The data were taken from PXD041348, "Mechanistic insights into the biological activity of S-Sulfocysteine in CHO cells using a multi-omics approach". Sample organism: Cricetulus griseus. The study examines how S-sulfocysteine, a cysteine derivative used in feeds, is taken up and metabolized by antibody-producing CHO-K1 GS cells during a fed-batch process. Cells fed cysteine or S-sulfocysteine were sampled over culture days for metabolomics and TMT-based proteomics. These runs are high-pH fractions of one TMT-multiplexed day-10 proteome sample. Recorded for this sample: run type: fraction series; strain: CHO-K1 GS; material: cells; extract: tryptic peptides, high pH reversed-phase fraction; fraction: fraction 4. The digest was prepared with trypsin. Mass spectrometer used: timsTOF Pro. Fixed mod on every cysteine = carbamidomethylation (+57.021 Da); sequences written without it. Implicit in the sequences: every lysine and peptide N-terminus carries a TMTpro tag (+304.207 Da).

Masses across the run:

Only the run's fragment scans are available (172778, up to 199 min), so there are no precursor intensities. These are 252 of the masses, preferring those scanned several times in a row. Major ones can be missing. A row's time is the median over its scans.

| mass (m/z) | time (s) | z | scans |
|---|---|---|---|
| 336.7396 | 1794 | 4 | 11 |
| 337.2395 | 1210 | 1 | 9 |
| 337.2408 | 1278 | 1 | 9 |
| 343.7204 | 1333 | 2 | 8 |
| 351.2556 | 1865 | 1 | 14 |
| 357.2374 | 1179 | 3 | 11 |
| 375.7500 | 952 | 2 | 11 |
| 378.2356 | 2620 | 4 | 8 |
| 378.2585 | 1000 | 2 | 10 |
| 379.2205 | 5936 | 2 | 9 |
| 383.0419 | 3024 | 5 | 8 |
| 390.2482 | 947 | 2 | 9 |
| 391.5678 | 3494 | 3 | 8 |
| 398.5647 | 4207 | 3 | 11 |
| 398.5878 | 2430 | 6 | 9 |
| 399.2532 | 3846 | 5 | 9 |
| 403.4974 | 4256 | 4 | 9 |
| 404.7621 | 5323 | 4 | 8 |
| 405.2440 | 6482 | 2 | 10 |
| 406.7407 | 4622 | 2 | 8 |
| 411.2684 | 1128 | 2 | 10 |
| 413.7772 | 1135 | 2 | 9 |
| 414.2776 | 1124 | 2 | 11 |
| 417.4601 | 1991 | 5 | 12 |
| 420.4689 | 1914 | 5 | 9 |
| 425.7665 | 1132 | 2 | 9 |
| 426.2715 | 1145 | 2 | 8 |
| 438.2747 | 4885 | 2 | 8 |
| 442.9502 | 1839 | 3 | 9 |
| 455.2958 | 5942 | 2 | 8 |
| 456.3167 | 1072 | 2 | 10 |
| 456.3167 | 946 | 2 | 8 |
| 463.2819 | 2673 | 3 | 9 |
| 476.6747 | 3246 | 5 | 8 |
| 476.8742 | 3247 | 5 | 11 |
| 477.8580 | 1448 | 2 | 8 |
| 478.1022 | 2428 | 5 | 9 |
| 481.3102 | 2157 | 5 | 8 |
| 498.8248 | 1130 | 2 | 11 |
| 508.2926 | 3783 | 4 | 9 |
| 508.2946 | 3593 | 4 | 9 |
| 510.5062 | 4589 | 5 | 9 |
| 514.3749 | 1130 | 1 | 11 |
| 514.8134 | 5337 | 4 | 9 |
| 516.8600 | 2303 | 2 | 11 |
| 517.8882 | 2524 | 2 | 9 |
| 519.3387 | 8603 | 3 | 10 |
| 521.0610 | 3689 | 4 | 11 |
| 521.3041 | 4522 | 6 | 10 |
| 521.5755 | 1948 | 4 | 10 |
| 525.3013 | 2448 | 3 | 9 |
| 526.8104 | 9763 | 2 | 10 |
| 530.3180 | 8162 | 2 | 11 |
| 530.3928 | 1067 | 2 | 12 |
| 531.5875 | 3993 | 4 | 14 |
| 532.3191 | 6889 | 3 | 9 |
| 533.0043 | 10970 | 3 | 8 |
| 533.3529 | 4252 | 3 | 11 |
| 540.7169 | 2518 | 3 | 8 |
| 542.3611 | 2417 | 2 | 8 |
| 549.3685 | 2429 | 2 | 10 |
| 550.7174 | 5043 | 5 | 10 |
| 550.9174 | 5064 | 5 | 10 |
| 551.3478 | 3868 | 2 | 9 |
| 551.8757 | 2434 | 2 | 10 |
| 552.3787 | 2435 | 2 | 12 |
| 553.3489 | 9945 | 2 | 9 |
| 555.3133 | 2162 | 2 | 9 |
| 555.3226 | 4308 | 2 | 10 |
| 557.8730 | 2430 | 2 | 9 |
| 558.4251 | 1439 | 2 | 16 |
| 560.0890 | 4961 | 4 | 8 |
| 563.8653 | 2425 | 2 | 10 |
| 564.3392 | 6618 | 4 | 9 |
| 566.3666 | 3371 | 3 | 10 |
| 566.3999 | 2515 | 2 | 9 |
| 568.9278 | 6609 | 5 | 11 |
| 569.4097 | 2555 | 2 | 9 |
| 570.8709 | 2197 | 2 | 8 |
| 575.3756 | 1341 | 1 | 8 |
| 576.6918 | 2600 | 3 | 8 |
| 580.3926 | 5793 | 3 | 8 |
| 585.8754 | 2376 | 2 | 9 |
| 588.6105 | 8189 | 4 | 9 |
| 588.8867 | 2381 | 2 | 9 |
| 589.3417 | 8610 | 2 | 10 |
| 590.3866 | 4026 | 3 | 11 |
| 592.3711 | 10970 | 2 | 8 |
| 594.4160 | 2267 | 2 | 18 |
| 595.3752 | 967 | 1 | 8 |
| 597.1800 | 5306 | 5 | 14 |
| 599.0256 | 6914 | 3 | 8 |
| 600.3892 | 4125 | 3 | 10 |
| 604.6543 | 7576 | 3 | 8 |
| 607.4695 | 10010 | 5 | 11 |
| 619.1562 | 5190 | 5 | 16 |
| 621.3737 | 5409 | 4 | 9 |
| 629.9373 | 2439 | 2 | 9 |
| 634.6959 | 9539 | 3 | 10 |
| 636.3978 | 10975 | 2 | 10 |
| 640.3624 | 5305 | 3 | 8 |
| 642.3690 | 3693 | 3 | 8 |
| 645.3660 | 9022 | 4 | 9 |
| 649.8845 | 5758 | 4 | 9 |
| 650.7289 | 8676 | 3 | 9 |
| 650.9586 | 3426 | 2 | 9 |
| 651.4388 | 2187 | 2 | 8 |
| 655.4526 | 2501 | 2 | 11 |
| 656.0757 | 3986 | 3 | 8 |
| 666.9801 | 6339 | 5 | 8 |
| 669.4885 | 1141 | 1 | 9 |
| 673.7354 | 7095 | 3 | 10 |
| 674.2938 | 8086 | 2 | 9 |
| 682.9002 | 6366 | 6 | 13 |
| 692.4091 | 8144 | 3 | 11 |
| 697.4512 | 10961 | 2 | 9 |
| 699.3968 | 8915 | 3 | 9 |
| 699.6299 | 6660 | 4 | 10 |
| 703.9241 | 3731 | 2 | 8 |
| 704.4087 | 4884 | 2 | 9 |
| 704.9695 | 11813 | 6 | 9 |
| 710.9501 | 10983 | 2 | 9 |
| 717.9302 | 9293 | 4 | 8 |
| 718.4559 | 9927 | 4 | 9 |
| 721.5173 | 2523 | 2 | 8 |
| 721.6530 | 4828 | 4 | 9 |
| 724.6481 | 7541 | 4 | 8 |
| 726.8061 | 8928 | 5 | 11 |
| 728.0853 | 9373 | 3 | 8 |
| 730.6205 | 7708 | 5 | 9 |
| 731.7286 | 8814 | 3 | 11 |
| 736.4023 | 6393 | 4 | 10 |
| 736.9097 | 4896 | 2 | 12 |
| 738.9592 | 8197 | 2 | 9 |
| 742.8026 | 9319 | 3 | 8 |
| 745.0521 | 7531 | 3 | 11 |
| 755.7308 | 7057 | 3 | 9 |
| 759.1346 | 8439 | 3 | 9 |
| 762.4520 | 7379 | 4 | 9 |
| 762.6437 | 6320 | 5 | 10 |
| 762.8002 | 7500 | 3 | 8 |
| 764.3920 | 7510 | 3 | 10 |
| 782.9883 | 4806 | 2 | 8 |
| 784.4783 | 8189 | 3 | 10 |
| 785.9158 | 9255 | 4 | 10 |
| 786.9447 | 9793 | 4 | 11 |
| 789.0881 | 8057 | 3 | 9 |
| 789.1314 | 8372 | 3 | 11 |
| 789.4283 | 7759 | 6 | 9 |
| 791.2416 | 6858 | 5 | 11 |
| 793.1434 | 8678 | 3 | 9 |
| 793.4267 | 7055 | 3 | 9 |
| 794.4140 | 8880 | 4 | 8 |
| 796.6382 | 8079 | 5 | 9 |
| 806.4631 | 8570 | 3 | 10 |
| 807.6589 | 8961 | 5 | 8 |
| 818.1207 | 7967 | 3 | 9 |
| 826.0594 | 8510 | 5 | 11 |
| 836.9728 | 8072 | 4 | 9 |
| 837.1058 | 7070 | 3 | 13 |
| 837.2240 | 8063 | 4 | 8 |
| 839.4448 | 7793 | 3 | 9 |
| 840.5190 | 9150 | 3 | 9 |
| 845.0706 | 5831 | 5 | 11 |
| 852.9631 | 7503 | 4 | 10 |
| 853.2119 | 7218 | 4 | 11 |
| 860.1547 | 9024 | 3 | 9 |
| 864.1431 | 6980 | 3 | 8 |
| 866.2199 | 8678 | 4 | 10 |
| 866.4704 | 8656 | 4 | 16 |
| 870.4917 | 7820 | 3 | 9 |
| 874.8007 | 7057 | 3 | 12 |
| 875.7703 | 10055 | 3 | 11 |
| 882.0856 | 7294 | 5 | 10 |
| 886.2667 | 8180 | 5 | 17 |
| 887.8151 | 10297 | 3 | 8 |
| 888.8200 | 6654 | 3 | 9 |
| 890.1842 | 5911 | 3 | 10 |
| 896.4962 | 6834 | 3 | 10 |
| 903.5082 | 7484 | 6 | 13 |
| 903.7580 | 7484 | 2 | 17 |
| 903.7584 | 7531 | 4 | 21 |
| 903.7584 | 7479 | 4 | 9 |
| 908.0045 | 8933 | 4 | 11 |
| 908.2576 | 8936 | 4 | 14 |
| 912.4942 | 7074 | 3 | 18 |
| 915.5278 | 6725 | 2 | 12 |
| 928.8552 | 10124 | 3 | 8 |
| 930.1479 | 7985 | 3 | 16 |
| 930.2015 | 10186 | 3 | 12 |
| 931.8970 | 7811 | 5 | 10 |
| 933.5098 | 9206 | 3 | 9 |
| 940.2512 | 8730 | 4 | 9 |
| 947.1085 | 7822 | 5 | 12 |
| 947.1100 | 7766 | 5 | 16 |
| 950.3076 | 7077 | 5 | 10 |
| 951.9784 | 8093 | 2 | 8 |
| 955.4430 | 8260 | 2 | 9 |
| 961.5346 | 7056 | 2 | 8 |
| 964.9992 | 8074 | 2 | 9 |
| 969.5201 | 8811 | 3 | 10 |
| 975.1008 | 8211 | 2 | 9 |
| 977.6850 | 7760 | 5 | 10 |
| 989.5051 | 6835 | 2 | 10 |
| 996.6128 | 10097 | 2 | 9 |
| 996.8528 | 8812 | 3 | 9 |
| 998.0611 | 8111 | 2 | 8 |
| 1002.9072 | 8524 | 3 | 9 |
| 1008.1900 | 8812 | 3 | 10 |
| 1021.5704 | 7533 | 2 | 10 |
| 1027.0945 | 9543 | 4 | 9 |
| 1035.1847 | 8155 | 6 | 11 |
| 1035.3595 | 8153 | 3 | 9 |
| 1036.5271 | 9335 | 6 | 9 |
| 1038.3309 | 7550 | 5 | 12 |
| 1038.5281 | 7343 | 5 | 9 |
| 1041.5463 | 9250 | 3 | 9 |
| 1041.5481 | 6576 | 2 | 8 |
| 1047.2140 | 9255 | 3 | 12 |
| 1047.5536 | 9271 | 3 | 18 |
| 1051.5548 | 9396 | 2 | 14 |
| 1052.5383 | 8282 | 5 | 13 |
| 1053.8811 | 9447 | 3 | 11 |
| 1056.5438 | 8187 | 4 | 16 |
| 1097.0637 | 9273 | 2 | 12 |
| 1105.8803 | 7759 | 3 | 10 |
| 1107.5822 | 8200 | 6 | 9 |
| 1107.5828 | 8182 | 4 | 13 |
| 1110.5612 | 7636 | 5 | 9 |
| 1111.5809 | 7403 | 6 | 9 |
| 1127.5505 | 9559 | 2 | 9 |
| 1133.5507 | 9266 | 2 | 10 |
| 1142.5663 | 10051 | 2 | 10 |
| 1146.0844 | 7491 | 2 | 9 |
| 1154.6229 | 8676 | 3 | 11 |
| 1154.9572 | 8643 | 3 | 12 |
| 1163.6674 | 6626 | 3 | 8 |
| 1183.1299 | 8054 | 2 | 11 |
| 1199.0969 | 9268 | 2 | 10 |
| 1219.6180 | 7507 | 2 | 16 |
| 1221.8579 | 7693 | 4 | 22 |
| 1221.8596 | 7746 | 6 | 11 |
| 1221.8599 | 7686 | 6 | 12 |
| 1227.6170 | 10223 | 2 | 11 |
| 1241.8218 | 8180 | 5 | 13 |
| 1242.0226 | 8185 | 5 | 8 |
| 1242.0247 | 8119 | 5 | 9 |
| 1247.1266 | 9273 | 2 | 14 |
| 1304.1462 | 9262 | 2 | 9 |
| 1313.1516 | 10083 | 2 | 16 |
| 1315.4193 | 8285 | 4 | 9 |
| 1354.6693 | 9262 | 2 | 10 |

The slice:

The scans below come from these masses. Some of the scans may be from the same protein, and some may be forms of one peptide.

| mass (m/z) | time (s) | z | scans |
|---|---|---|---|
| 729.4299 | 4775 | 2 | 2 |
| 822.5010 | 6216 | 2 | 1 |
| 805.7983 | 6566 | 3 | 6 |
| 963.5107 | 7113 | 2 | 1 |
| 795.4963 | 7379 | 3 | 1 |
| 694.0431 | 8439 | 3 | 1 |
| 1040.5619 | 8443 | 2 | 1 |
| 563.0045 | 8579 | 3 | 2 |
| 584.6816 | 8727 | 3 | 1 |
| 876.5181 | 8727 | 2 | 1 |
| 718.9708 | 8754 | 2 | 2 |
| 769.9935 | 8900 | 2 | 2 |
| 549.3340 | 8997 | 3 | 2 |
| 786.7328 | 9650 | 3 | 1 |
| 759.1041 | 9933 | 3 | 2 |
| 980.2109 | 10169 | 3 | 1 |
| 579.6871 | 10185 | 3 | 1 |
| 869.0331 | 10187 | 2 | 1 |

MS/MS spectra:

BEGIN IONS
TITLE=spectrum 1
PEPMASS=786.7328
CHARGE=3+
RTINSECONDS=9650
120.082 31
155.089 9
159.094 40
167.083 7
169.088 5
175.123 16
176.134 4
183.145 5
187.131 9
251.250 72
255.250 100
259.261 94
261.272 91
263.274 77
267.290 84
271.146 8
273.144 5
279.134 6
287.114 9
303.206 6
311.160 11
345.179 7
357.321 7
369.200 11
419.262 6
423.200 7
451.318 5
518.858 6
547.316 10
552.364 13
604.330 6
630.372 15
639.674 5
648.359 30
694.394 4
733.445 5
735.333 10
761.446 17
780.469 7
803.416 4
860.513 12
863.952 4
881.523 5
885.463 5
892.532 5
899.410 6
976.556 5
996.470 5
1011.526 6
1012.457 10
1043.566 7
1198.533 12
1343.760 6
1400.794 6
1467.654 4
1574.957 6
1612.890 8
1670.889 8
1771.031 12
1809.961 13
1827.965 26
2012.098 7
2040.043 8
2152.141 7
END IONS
Candidate: NQTLVQTAWNYMNDSLR
Posterior probability: 0.90
Peak labels:
Imm-W	159.094
b3	648.359
b4	761.446
b5	860.513
y9	1198.533
y6	735.333
y8	1012.457
b2	547.316
b1	419.262
Further peaks fit a co-eluting peptide: KIWCFGPDGTGPNILTDITK (4+, m/z 787.19): y1 451.318, y2 552.364, y5 881.523, b6 1400.794, b11 1827.965, b14 2152.141

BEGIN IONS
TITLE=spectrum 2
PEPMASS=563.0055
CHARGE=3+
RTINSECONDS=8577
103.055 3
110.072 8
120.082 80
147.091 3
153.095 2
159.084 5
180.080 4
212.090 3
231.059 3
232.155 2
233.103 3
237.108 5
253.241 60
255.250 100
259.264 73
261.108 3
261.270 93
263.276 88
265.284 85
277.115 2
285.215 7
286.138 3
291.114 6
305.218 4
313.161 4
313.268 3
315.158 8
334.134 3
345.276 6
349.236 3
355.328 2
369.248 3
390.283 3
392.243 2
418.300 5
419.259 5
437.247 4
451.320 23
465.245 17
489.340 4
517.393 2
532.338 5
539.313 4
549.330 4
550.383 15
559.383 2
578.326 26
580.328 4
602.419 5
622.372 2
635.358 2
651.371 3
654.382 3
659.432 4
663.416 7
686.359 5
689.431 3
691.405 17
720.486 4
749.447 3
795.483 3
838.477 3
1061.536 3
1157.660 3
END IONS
Candidate: CLIFEGLVK
Posterior probability: 0.99
Peak labels:
Imm-F	120.082
b2	578.326
y1	451.320
b3	691.405
b1	465.245
y2	550.383
a3	663.416
a1	437.247
y4	720.486
b4	838.477

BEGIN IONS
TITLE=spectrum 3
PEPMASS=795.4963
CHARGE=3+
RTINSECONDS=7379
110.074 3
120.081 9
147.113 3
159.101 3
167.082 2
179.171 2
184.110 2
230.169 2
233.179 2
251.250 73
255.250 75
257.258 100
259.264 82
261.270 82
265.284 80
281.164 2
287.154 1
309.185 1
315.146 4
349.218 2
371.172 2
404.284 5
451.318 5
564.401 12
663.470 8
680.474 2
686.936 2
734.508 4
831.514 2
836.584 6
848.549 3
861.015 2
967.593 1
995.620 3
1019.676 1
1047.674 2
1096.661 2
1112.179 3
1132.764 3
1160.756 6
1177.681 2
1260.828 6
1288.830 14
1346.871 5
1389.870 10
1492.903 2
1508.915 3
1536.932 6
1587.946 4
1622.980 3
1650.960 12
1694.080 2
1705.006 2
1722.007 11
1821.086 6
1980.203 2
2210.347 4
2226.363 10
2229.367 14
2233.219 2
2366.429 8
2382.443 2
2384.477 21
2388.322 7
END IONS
Candidate: VKPNLQTFNAVLK
Posterior probability: 0.99
Peak labels:
precursor	2384.477
b6	1288.830
y2	564.401
b9	1650.960
b10	1722.007
b7	1389.870
Imm-F	120.081
y3	663.470
b2	836.584
b5	1160.756
b8	1536.932
a6	1260.828
b11	1821.086
y1	451.318
b1	404.284
y4	734.508
a9	1622.980
y5	848.549
a5	1132.764
y6	995.620
b10-NH3	1705.006
y7	1096.661
b4	1047.674
b7-NH3²⁺	686.936
y5-NH3	831.514
b12²⁺	967.593
a4	1019.676

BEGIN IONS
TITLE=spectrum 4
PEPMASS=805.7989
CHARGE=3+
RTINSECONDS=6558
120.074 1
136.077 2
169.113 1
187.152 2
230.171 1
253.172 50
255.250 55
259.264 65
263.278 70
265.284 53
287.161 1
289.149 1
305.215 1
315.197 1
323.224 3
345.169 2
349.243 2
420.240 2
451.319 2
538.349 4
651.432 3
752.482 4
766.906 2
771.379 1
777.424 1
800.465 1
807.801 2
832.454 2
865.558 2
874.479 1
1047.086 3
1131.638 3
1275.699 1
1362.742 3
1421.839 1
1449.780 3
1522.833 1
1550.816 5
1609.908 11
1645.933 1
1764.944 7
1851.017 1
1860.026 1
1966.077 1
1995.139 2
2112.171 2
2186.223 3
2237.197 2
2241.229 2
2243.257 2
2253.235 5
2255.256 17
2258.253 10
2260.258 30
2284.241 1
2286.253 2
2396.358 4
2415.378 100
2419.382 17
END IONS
Candidate: unknown

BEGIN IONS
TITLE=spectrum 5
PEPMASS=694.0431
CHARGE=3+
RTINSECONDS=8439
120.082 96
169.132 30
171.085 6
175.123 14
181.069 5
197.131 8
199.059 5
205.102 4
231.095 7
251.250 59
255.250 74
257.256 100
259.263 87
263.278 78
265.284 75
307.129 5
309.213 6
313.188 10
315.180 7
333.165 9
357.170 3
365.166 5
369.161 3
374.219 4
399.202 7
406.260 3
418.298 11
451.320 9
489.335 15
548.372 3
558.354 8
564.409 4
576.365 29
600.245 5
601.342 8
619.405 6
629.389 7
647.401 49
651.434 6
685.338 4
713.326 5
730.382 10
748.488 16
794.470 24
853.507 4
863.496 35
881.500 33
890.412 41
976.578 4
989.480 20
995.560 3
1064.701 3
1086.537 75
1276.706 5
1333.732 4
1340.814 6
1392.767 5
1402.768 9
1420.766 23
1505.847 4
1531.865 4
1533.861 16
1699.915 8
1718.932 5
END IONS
Candidate: LASAFSLPVCENLAQR
Posterior probability: 0.99
Peak labels:
Imm-F	120.082
y9	1086.537
b4	647.401
y7	890.412
b6-H2O	863.496
b6	881.500
b3	576.365
b5	794.470
y8	989.480
b2	489.335
b1	418.298
y6	730.382
int(LAQ)	313.188
y5	601.342
b3-H2O	558.354
b4-H2O	629.389
a4	619.405
int(PVCENL)	713.326
int(PVCEN)	600.245
a6	853.507
b7-H2O	976.578
y3	374.219
a3	548.372

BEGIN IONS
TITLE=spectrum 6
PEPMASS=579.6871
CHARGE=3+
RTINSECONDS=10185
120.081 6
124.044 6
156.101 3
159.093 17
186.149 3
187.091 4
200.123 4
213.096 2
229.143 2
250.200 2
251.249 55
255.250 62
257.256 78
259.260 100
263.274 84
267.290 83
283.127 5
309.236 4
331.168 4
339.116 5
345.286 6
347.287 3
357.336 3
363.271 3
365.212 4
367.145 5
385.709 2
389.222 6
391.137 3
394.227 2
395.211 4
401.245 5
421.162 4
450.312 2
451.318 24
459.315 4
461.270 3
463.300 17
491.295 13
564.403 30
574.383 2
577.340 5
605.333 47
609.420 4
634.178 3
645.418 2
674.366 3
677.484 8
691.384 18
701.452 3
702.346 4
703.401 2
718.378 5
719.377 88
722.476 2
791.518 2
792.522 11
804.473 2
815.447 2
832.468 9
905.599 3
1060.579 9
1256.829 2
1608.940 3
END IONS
Candidate: WNNILDLLK
Posterior probability: 0.99
Peak labels:
b3	719.377
b2	605.333
y2	564.403
y1	451.318
a3	691.384
Imm-W	159.093
a1	463.300
b1	491.295
y4	792.522
b6	1060.579
b4	832.468
y3	677.484
a2	577.340
b3-NH3	702.346
y5	905.599
b4-NH3	815.447
a4	804.473

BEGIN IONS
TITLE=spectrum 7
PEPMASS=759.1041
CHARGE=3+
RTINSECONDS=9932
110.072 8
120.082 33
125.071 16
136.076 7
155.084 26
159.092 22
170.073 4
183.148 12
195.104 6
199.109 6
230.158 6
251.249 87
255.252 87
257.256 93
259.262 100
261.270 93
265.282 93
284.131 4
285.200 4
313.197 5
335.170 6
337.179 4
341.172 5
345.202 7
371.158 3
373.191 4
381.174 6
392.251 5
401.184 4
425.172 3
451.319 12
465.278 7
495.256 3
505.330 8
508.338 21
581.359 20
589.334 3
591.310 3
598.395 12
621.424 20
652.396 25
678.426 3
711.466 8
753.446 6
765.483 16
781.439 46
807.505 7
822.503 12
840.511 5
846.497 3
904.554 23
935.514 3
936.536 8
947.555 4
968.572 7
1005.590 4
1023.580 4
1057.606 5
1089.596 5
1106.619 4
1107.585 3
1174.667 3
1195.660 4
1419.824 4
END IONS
Candidate: SLFEPGPEPLPWLGK
Posterior probability: 0.99
Peak labels:
b4	781.439
Imm-F	120.082
b3	652.396
y5	904.554
Imm-W	159.092
y2	508.338
y3	621.424
y1	451.319
b2	505.330
y4	807.505
int(EPGP)	381.174
a4	753.446
int(PGPEPL)	591.310
b6	935.514

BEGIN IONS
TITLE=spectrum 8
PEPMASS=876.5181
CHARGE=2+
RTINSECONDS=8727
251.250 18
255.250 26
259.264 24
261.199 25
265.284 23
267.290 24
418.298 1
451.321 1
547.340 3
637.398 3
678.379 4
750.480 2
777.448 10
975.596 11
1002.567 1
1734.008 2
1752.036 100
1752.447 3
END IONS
Candidate: LEMVPQIWK
Posterior probability: 0.90
Peak labels:
precursor	1752.036
y5	975.596
b4	777.448
b3	678.379
b2	547.340
y2	637.398
y3	750.480
b1	418.298
b6	1002.567
y1	451.321

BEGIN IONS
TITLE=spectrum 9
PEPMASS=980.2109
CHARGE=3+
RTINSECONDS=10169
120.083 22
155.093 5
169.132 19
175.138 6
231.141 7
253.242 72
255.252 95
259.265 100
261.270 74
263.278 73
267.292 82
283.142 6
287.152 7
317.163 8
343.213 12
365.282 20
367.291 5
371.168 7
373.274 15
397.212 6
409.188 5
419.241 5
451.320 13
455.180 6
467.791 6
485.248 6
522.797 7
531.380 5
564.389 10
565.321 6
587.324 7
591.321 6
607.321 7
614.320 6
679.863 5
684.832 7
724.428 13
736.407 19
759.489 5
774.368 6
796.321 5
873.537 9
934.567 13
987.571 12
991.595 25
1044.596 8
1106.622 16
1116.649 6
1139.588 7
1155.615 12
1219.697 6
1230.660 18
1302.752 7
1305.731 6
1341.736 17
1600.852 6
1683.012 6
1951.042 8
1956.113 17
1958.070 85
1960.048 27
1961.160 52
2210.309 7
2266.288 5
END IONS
Candidate: LIDLNNGEGQIFTIDGPLCLK
Posterior probability: 0.99
Peak labels:
y6	991.595
Imm-F	120.083
b9	1230.660
y7	1106.622
y5	934.567
y3	724.428
y1	451.320
b6	987.571
b8-H2O	1155.615
b5	873.537
b7	1044.596
y9-H2O	1302.752
b12-H2O	1600.852
y5²⁺	467.791
y8	1219.697
b4	759.489
b2	531.380

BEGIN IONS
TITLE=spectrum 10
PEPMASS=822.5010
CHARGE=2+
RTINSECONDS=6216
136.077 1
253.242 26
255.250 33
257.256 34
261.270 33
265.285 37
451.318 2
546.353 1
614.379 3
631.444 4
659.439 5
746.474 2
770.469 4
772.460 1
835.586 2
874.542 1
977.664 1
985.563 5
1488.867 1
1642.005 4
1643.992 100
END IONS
Candidate: LAGISQGVYK
Posterior probability: 0.90
Peak labels:
precursor	1643.992
y6	985.563
b4	659.439
a4	631.444
y4	770.469
y2	614.379
y1	451.318
b5	746.474
b6	874.542
b3	546.353
Imm-Y	136.077

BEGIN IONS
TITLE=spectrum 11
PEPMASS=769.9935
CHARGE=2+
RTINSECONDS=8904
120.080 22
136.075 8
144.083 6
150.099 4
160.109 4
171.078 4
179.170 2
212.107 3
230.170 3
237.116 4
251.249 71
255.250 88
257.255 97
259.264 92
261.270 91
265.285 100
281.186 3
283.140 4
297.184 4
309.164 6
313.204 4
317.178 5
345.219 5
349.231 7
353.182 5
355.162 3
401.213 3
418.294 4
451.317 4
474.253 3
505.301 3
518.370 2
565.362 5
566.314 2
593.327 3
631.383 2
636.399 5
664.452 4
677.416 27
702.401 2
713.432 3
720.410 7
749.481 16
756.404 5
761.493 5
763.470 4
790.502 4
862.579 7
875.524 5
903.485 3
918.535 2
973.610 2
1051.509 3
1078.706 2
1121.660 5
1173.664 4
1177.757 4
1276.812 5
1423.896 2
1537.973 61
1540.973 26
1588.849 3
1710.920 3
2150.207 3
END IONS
Candidate: IFALIPEK
Posterior probability: 0.90
Peak labels:
y3	677.416
Imm-F	120.080
b4	749.481
b5	862.579
b2	565.362
b3	636.399
b1	418.294
y1	451.317
y4	790.502

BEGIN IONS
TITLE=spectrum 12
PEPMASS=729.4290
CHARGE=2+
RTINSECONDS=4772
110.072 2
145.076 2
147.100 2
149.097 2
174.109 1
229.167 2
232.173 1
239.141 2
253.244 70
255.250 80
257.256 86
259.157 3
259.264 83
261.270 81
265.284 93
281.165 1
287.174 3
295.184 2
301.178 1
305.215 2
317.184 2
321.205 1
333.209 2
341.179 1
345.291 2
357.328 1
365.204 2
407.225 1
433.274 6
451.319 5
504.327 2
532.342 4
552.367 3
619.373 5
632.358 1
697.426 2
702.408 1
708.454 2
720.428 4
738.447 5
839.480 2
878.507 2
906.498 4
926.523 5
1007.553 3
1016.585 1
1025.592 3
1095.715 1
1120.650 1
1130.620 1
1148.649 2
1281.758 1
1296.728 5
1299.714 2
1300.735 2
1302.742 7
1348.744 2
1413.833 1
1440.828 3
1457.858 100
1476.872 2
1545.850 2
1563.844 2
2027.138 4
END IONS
Candidate: QVSTWTK
Posterior probability: 0.90
Peak labels:
precursor	1457.858
b1	433.274
y5	926.523
y3	738.447
y1	451.319
b3	619.373
b4	720.428
b5	906.498
b2	532.342
y6	1025.592
y2	552.367
b6	1007.553
a5	878.507
cleaved tag	305.215
b4-H2O	702.408

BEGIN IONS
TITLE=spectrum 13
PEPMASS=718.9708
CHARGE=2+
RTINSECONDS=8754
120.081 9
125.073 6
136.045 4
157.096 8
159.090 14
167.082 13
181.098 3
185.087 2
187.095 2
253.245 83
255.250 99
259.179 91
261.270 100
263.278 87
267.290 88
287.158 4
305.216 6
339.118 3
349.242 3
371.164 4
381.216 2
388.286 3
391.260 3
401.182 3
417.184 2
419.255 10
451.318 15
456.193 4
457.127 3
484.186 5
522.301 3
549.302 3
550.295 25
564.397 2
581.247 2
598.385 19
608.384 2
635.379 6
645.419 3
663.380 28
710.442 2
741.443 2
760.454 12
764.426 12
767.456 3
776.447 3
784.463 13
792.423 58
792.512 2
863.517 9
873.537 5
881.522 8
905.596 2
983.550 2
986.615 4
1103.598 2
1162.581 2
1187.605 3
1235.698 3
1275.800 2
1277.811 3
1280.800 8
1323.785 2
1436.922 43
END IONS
Candidate: NLLDILK
Posterior probability: 0.45
Alternatives: NILDLLK (prob. 0.45)
The I/L forms fit the peaks equally well.
Peak labels (top candidate):
precursor	1436.922
y1	451.318
b4	760.454
b1	419.255
b5	873.537
b6	986.615
b3	645.419
a1	391.260
y2	564.397
y5	905.596
y4	792.512

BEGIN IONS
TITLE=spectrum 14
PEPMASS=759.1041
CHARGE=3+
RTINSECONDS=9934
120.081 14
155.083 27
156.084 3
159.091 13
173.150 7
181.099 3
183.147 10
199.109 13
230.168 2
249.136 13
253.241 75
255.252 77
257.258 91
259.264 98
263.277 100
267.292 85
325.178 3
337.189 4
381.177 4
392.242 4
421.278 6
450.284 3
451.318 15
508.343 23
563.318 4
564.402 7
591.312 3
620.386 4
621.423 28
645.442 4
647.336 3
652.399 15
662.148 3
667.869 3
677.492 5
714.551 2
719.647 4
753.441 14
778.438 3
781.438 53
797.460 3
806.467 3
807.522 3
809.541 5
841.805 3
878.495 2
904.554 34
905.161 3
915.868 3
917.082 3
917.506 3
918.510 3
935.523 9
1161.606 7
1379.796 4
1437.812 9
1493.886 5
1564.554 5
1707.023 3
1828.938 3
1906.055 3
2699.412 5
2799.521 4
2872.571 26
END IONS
Same precursor as scan 7 and at about the same time. The peaks in common include scan 7's b3, b4, b6, y1, y2, y3 and y5.
Candidate: SLFEPGPEPLPWLGK
Posterior probability: 0.99
Peak labels:
b4	781.438
y5	904.554
y3	621.423
y2	508.343
y1	451.318
b3	652.399
Imm-F	120.081
a4	753.441
Imm-W	159.091
b6	935.523
b8	1161.606
b1	392.242
int(EPGP)	381.177
y10-H2O	1379.796
b6-H2O isotope	918.510
b6-H2O	917.506
int(PGPEPL)	591.312
b5	878.495

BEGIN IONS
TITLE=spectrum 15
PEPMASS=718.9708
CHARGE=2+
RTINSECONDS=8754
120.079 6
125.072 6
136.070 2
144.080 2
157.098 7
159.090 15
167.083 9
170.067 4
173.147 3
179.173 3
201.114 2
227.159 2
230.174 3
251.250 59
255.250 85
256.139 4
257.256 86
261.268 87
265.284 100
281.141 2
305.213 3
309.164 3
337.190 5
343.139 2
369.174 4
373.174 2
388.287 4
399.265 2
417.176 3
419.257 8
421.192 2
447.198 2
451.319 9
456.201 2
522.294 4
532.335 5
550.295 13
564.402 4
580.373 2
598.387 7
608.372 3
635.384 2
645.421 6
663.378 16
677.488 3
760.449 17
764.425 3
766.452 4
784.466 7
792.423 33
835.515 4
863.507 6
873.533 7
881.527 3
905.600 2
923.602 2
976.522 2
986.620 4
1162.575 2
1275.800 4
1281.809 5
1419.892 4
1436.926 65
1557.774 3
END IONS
Candidate: NLLDILK
Posterior probability: 0.45
Alternatives: NILDLLK (prob. 0.45)
The I/L forms fit the peaks equally well.
Peak labels (top candidate):
precursor	1436.926
b4	760.449
y1	451.319
b1	419.257
b5	873.533
b3	645.421
b2	532.335
y2	564.402
b6	986.620
y3	677.488
cleaved tag	305.213
y5	905.600

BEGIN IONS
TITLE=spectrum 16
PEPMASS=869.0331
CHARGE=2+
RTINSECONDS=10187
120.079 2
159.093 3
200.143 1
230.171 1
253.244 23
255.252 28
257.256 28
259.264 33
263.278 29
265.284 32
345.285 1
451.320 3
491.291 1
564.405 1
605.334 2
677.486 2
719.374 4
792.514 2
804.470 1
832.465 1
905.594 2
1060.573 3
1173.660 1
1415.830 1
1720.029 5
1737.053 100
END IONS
Same neutral mass as scan 6, at another charge and at about the same time. Shared peaks include scan 6's b3, b4, b6, y1, y2, y3, y4 and y5.
Candidate: WNNILDLLK
Posterior probability: 0.90
Peak labels:
precursor	1737.053
b3	719.374
Imm-W	159.093
b6	1060.573
y1	451.320
y3	677.486
y5	905.594
b2	605.334
y4	792.514
y2	564.405
b4	832.465
a4	804.470
b7	1173.660
b1	491.291

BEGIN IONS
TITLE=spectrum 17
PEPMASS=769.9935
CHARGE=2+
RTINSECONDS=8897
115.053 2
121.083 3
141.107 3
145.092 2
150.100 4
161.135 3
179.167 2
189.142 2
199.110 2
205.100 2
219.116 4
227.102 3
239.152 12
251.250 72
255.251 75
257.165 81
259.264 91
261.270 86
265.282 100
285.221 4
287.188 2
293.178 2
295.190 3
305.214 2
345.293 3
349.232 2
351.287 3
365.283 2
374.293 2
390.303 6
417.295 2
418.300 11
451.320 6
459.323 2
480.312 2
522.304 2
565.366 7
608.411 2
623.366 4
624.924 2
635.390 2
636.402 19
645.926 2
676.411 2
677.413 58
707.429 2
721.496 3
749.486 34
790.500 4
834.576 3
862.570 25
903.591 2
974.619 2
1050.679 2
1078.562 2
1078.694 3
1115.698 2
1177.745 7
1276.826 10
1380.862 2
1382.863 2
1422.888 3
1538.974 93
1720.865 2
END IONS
The same precursor as scan 11 and at about the same time. The peaks in common include that scan's b1, b2, b3, b4, b5, y1, y3 and y4.
Candidate: IFALIPEK
Posterior probability: 0.99
Peak labels:
precursor	1538.974
y3	677.413
b4	749.486
b5	862.570
b3	636.402
b1	418.300
b2	565.366
a1	390.303
y1	451.320
y4	790.500
a4	721.496
a5	834.576
cleaved tag	305.214
y6	974.619
y5	903.591
a3	608.411

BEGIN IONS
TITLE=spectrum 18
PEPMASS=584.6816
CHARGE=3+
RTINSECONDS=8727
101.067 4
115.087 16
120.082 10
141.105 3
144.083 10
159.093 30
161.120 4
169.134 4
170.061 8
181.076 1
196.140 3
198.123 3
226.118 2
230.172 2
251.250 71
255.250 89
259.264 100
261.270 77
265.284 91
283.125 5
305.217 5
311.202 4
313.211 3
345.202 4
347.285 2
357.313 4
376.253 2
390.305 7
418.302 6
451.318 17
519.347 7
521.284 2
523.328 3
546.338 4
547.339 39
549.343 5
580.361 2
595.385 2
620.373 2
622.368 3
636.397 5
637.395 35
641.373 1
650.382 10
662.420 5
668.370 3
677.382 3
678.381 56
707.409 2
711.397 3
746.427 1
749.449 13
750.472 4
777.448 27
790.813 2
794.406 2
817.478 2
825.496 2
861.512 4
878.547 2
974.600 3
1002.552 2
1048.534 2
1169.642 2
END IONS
Same neutral mass as scan 8, in a different charge state and at about the same time. Recurring here: scan 8's b1, b2, b3, b4, b6, y1, y2 and y3.
Candidate: LEMVPQIWK
Posterior probability: 0.99
Peak labels:
b3	678.381
b2	547.339
y2	637.395
Imm-W	159.093
b4	777.448
y1	451.318
a4	749.449
a3	650.382
a2	519.347
a1	390.305
b1	418.302
y3	750.472
y4-NH3	861.512
y4	878.547
y2-NH3	620.373
b6	1002.552

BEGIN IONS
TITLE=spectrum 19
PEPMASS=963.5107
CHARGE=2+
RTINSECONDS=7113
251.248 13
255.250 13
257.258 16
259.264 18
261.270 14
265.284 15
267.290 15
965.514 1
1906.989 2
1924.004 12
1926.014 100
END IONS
Candidate: SYCTMIQGMVK
Posterior probability: 0.60
Peak labels:
precursor	1926.014

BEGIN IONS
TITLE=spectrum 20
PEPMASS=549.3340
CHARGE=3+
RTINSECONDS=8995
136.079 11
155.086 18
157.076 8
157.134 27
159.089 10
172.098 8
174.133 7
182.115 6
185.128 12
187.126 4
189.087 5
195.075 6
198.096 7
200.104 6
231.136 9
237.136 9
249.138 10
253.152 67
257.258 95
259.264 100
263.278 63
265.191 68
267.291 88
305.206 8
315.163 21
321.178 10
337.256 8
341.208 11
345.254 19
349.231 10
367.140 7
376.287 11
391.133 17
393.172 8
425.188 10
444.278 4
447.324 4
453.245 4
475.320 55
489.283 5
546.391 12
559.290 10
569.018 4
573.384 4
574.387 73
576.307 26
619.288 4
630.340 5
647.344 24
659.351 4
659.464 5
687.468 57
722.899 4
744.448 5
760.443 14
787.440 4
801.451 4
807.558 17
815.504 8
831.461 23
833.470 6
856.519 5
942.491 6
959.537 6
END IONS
Candidate: VAVLQALASTVNR
Posterior probability: 0.99
Peak labels:
b3	574.387
b4	687.468
b2	475.320
y5	576.307
y6	647.344
y8	831.461
int(TVN)	315.163
y7	760.443
a3	546.391
a1	376.287
y5-NH3	559.290
y9	959.537
y9-NH3	942.491
y4	489.283
a2	447.324

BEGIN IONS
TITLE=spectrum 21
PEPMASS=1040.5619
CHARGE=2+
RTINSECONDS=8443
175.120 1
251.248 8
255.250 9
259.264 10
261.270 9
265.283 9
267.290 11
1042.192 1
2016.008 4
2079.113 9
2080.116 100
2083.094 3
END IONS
Candidate: LASAFSLPVCENLAQR
Posterior probability: 0.60
Peak labels:
precursor	2080.116
y1	175.120

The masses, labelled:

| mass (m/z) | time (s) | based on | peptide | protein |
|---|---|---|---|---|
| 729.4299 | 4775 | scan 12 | QVSTWTK | Acad11 |
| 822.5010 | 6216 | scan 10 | LAGISQGVYK | Acad11 |
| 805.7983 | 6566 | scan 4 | unlabelled | - |
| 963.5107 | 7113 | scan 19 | SYCTMIQGMVK (uncertain) | Ptcd3, if the peptide is right |
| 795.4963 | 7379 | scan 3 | VKPNLQTFNAVLK | Ptcd3 |
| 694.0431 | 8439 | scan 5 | LASAFSLPVCENLAQR | Ptcd3 |
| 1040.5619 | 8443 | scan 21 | LASAFSLPVCENLAQR (uncertain) | Ptcd3, if the peptide is right |
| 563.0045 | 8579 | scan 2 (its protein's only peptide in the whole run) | CLIFEGLVK | Shprh (rests on one peptide) |
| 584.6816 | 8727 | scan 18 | LEMVPQIWK | Ptcd3 |
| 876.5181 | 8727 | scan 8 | LEMVPQIWK | Ptcd3 |
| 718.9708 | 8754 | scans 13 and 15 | NLLDILK (I or L uncertain) | Ptcd3 |
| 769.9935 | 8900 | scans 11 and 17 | IFALIPEK | Ptcd3 |
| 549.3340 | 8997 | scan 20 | VAVLQALASTVNR | Ptcd3 |
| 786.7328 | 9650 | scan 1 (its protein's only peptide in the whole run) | NQTLVQTAWNYMNDSLR | Ccnl1 (rests on one peptide) |
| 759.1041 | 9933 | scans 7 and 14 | SLFEPGPEPLPWLGK | Ints14 |
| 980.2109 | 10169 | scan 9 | LIDLNNGEGQIFTIDGPLCLK | Ints14 |
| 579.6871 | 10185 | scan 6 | WNNILDLLK | Ptcd3 |
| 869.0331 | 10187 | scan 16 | WNNILDLLK | Ptcd3 |

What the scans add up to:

- Scans 3, 5, 6, 8, 11, 13, 15, 16, 17, 18 and 20: 7 peptides of Small ribosomal subunit protein mS39 (Ptcd3, A0A8C2LV87). These scans cover residues 68-80, 245-252, 311-319, 326-338, 504-512 and 631-646 of its 688 residues. Scans 19 and 21 may belong here too.
- Scans 7, 9 and 14: 2 peptides of Integrator complex subunit 14 (Ints14, G3HUX8). These scans cover residues 175-195 and 351-365 of its 518 residues.
- Scans 10 and 12: 2 peptides of Acyl-CoA dehydrogenase family member 11 (Acad11, G3GZH2). These scans cover residues 177-183 and 315-324 of its 779 residues.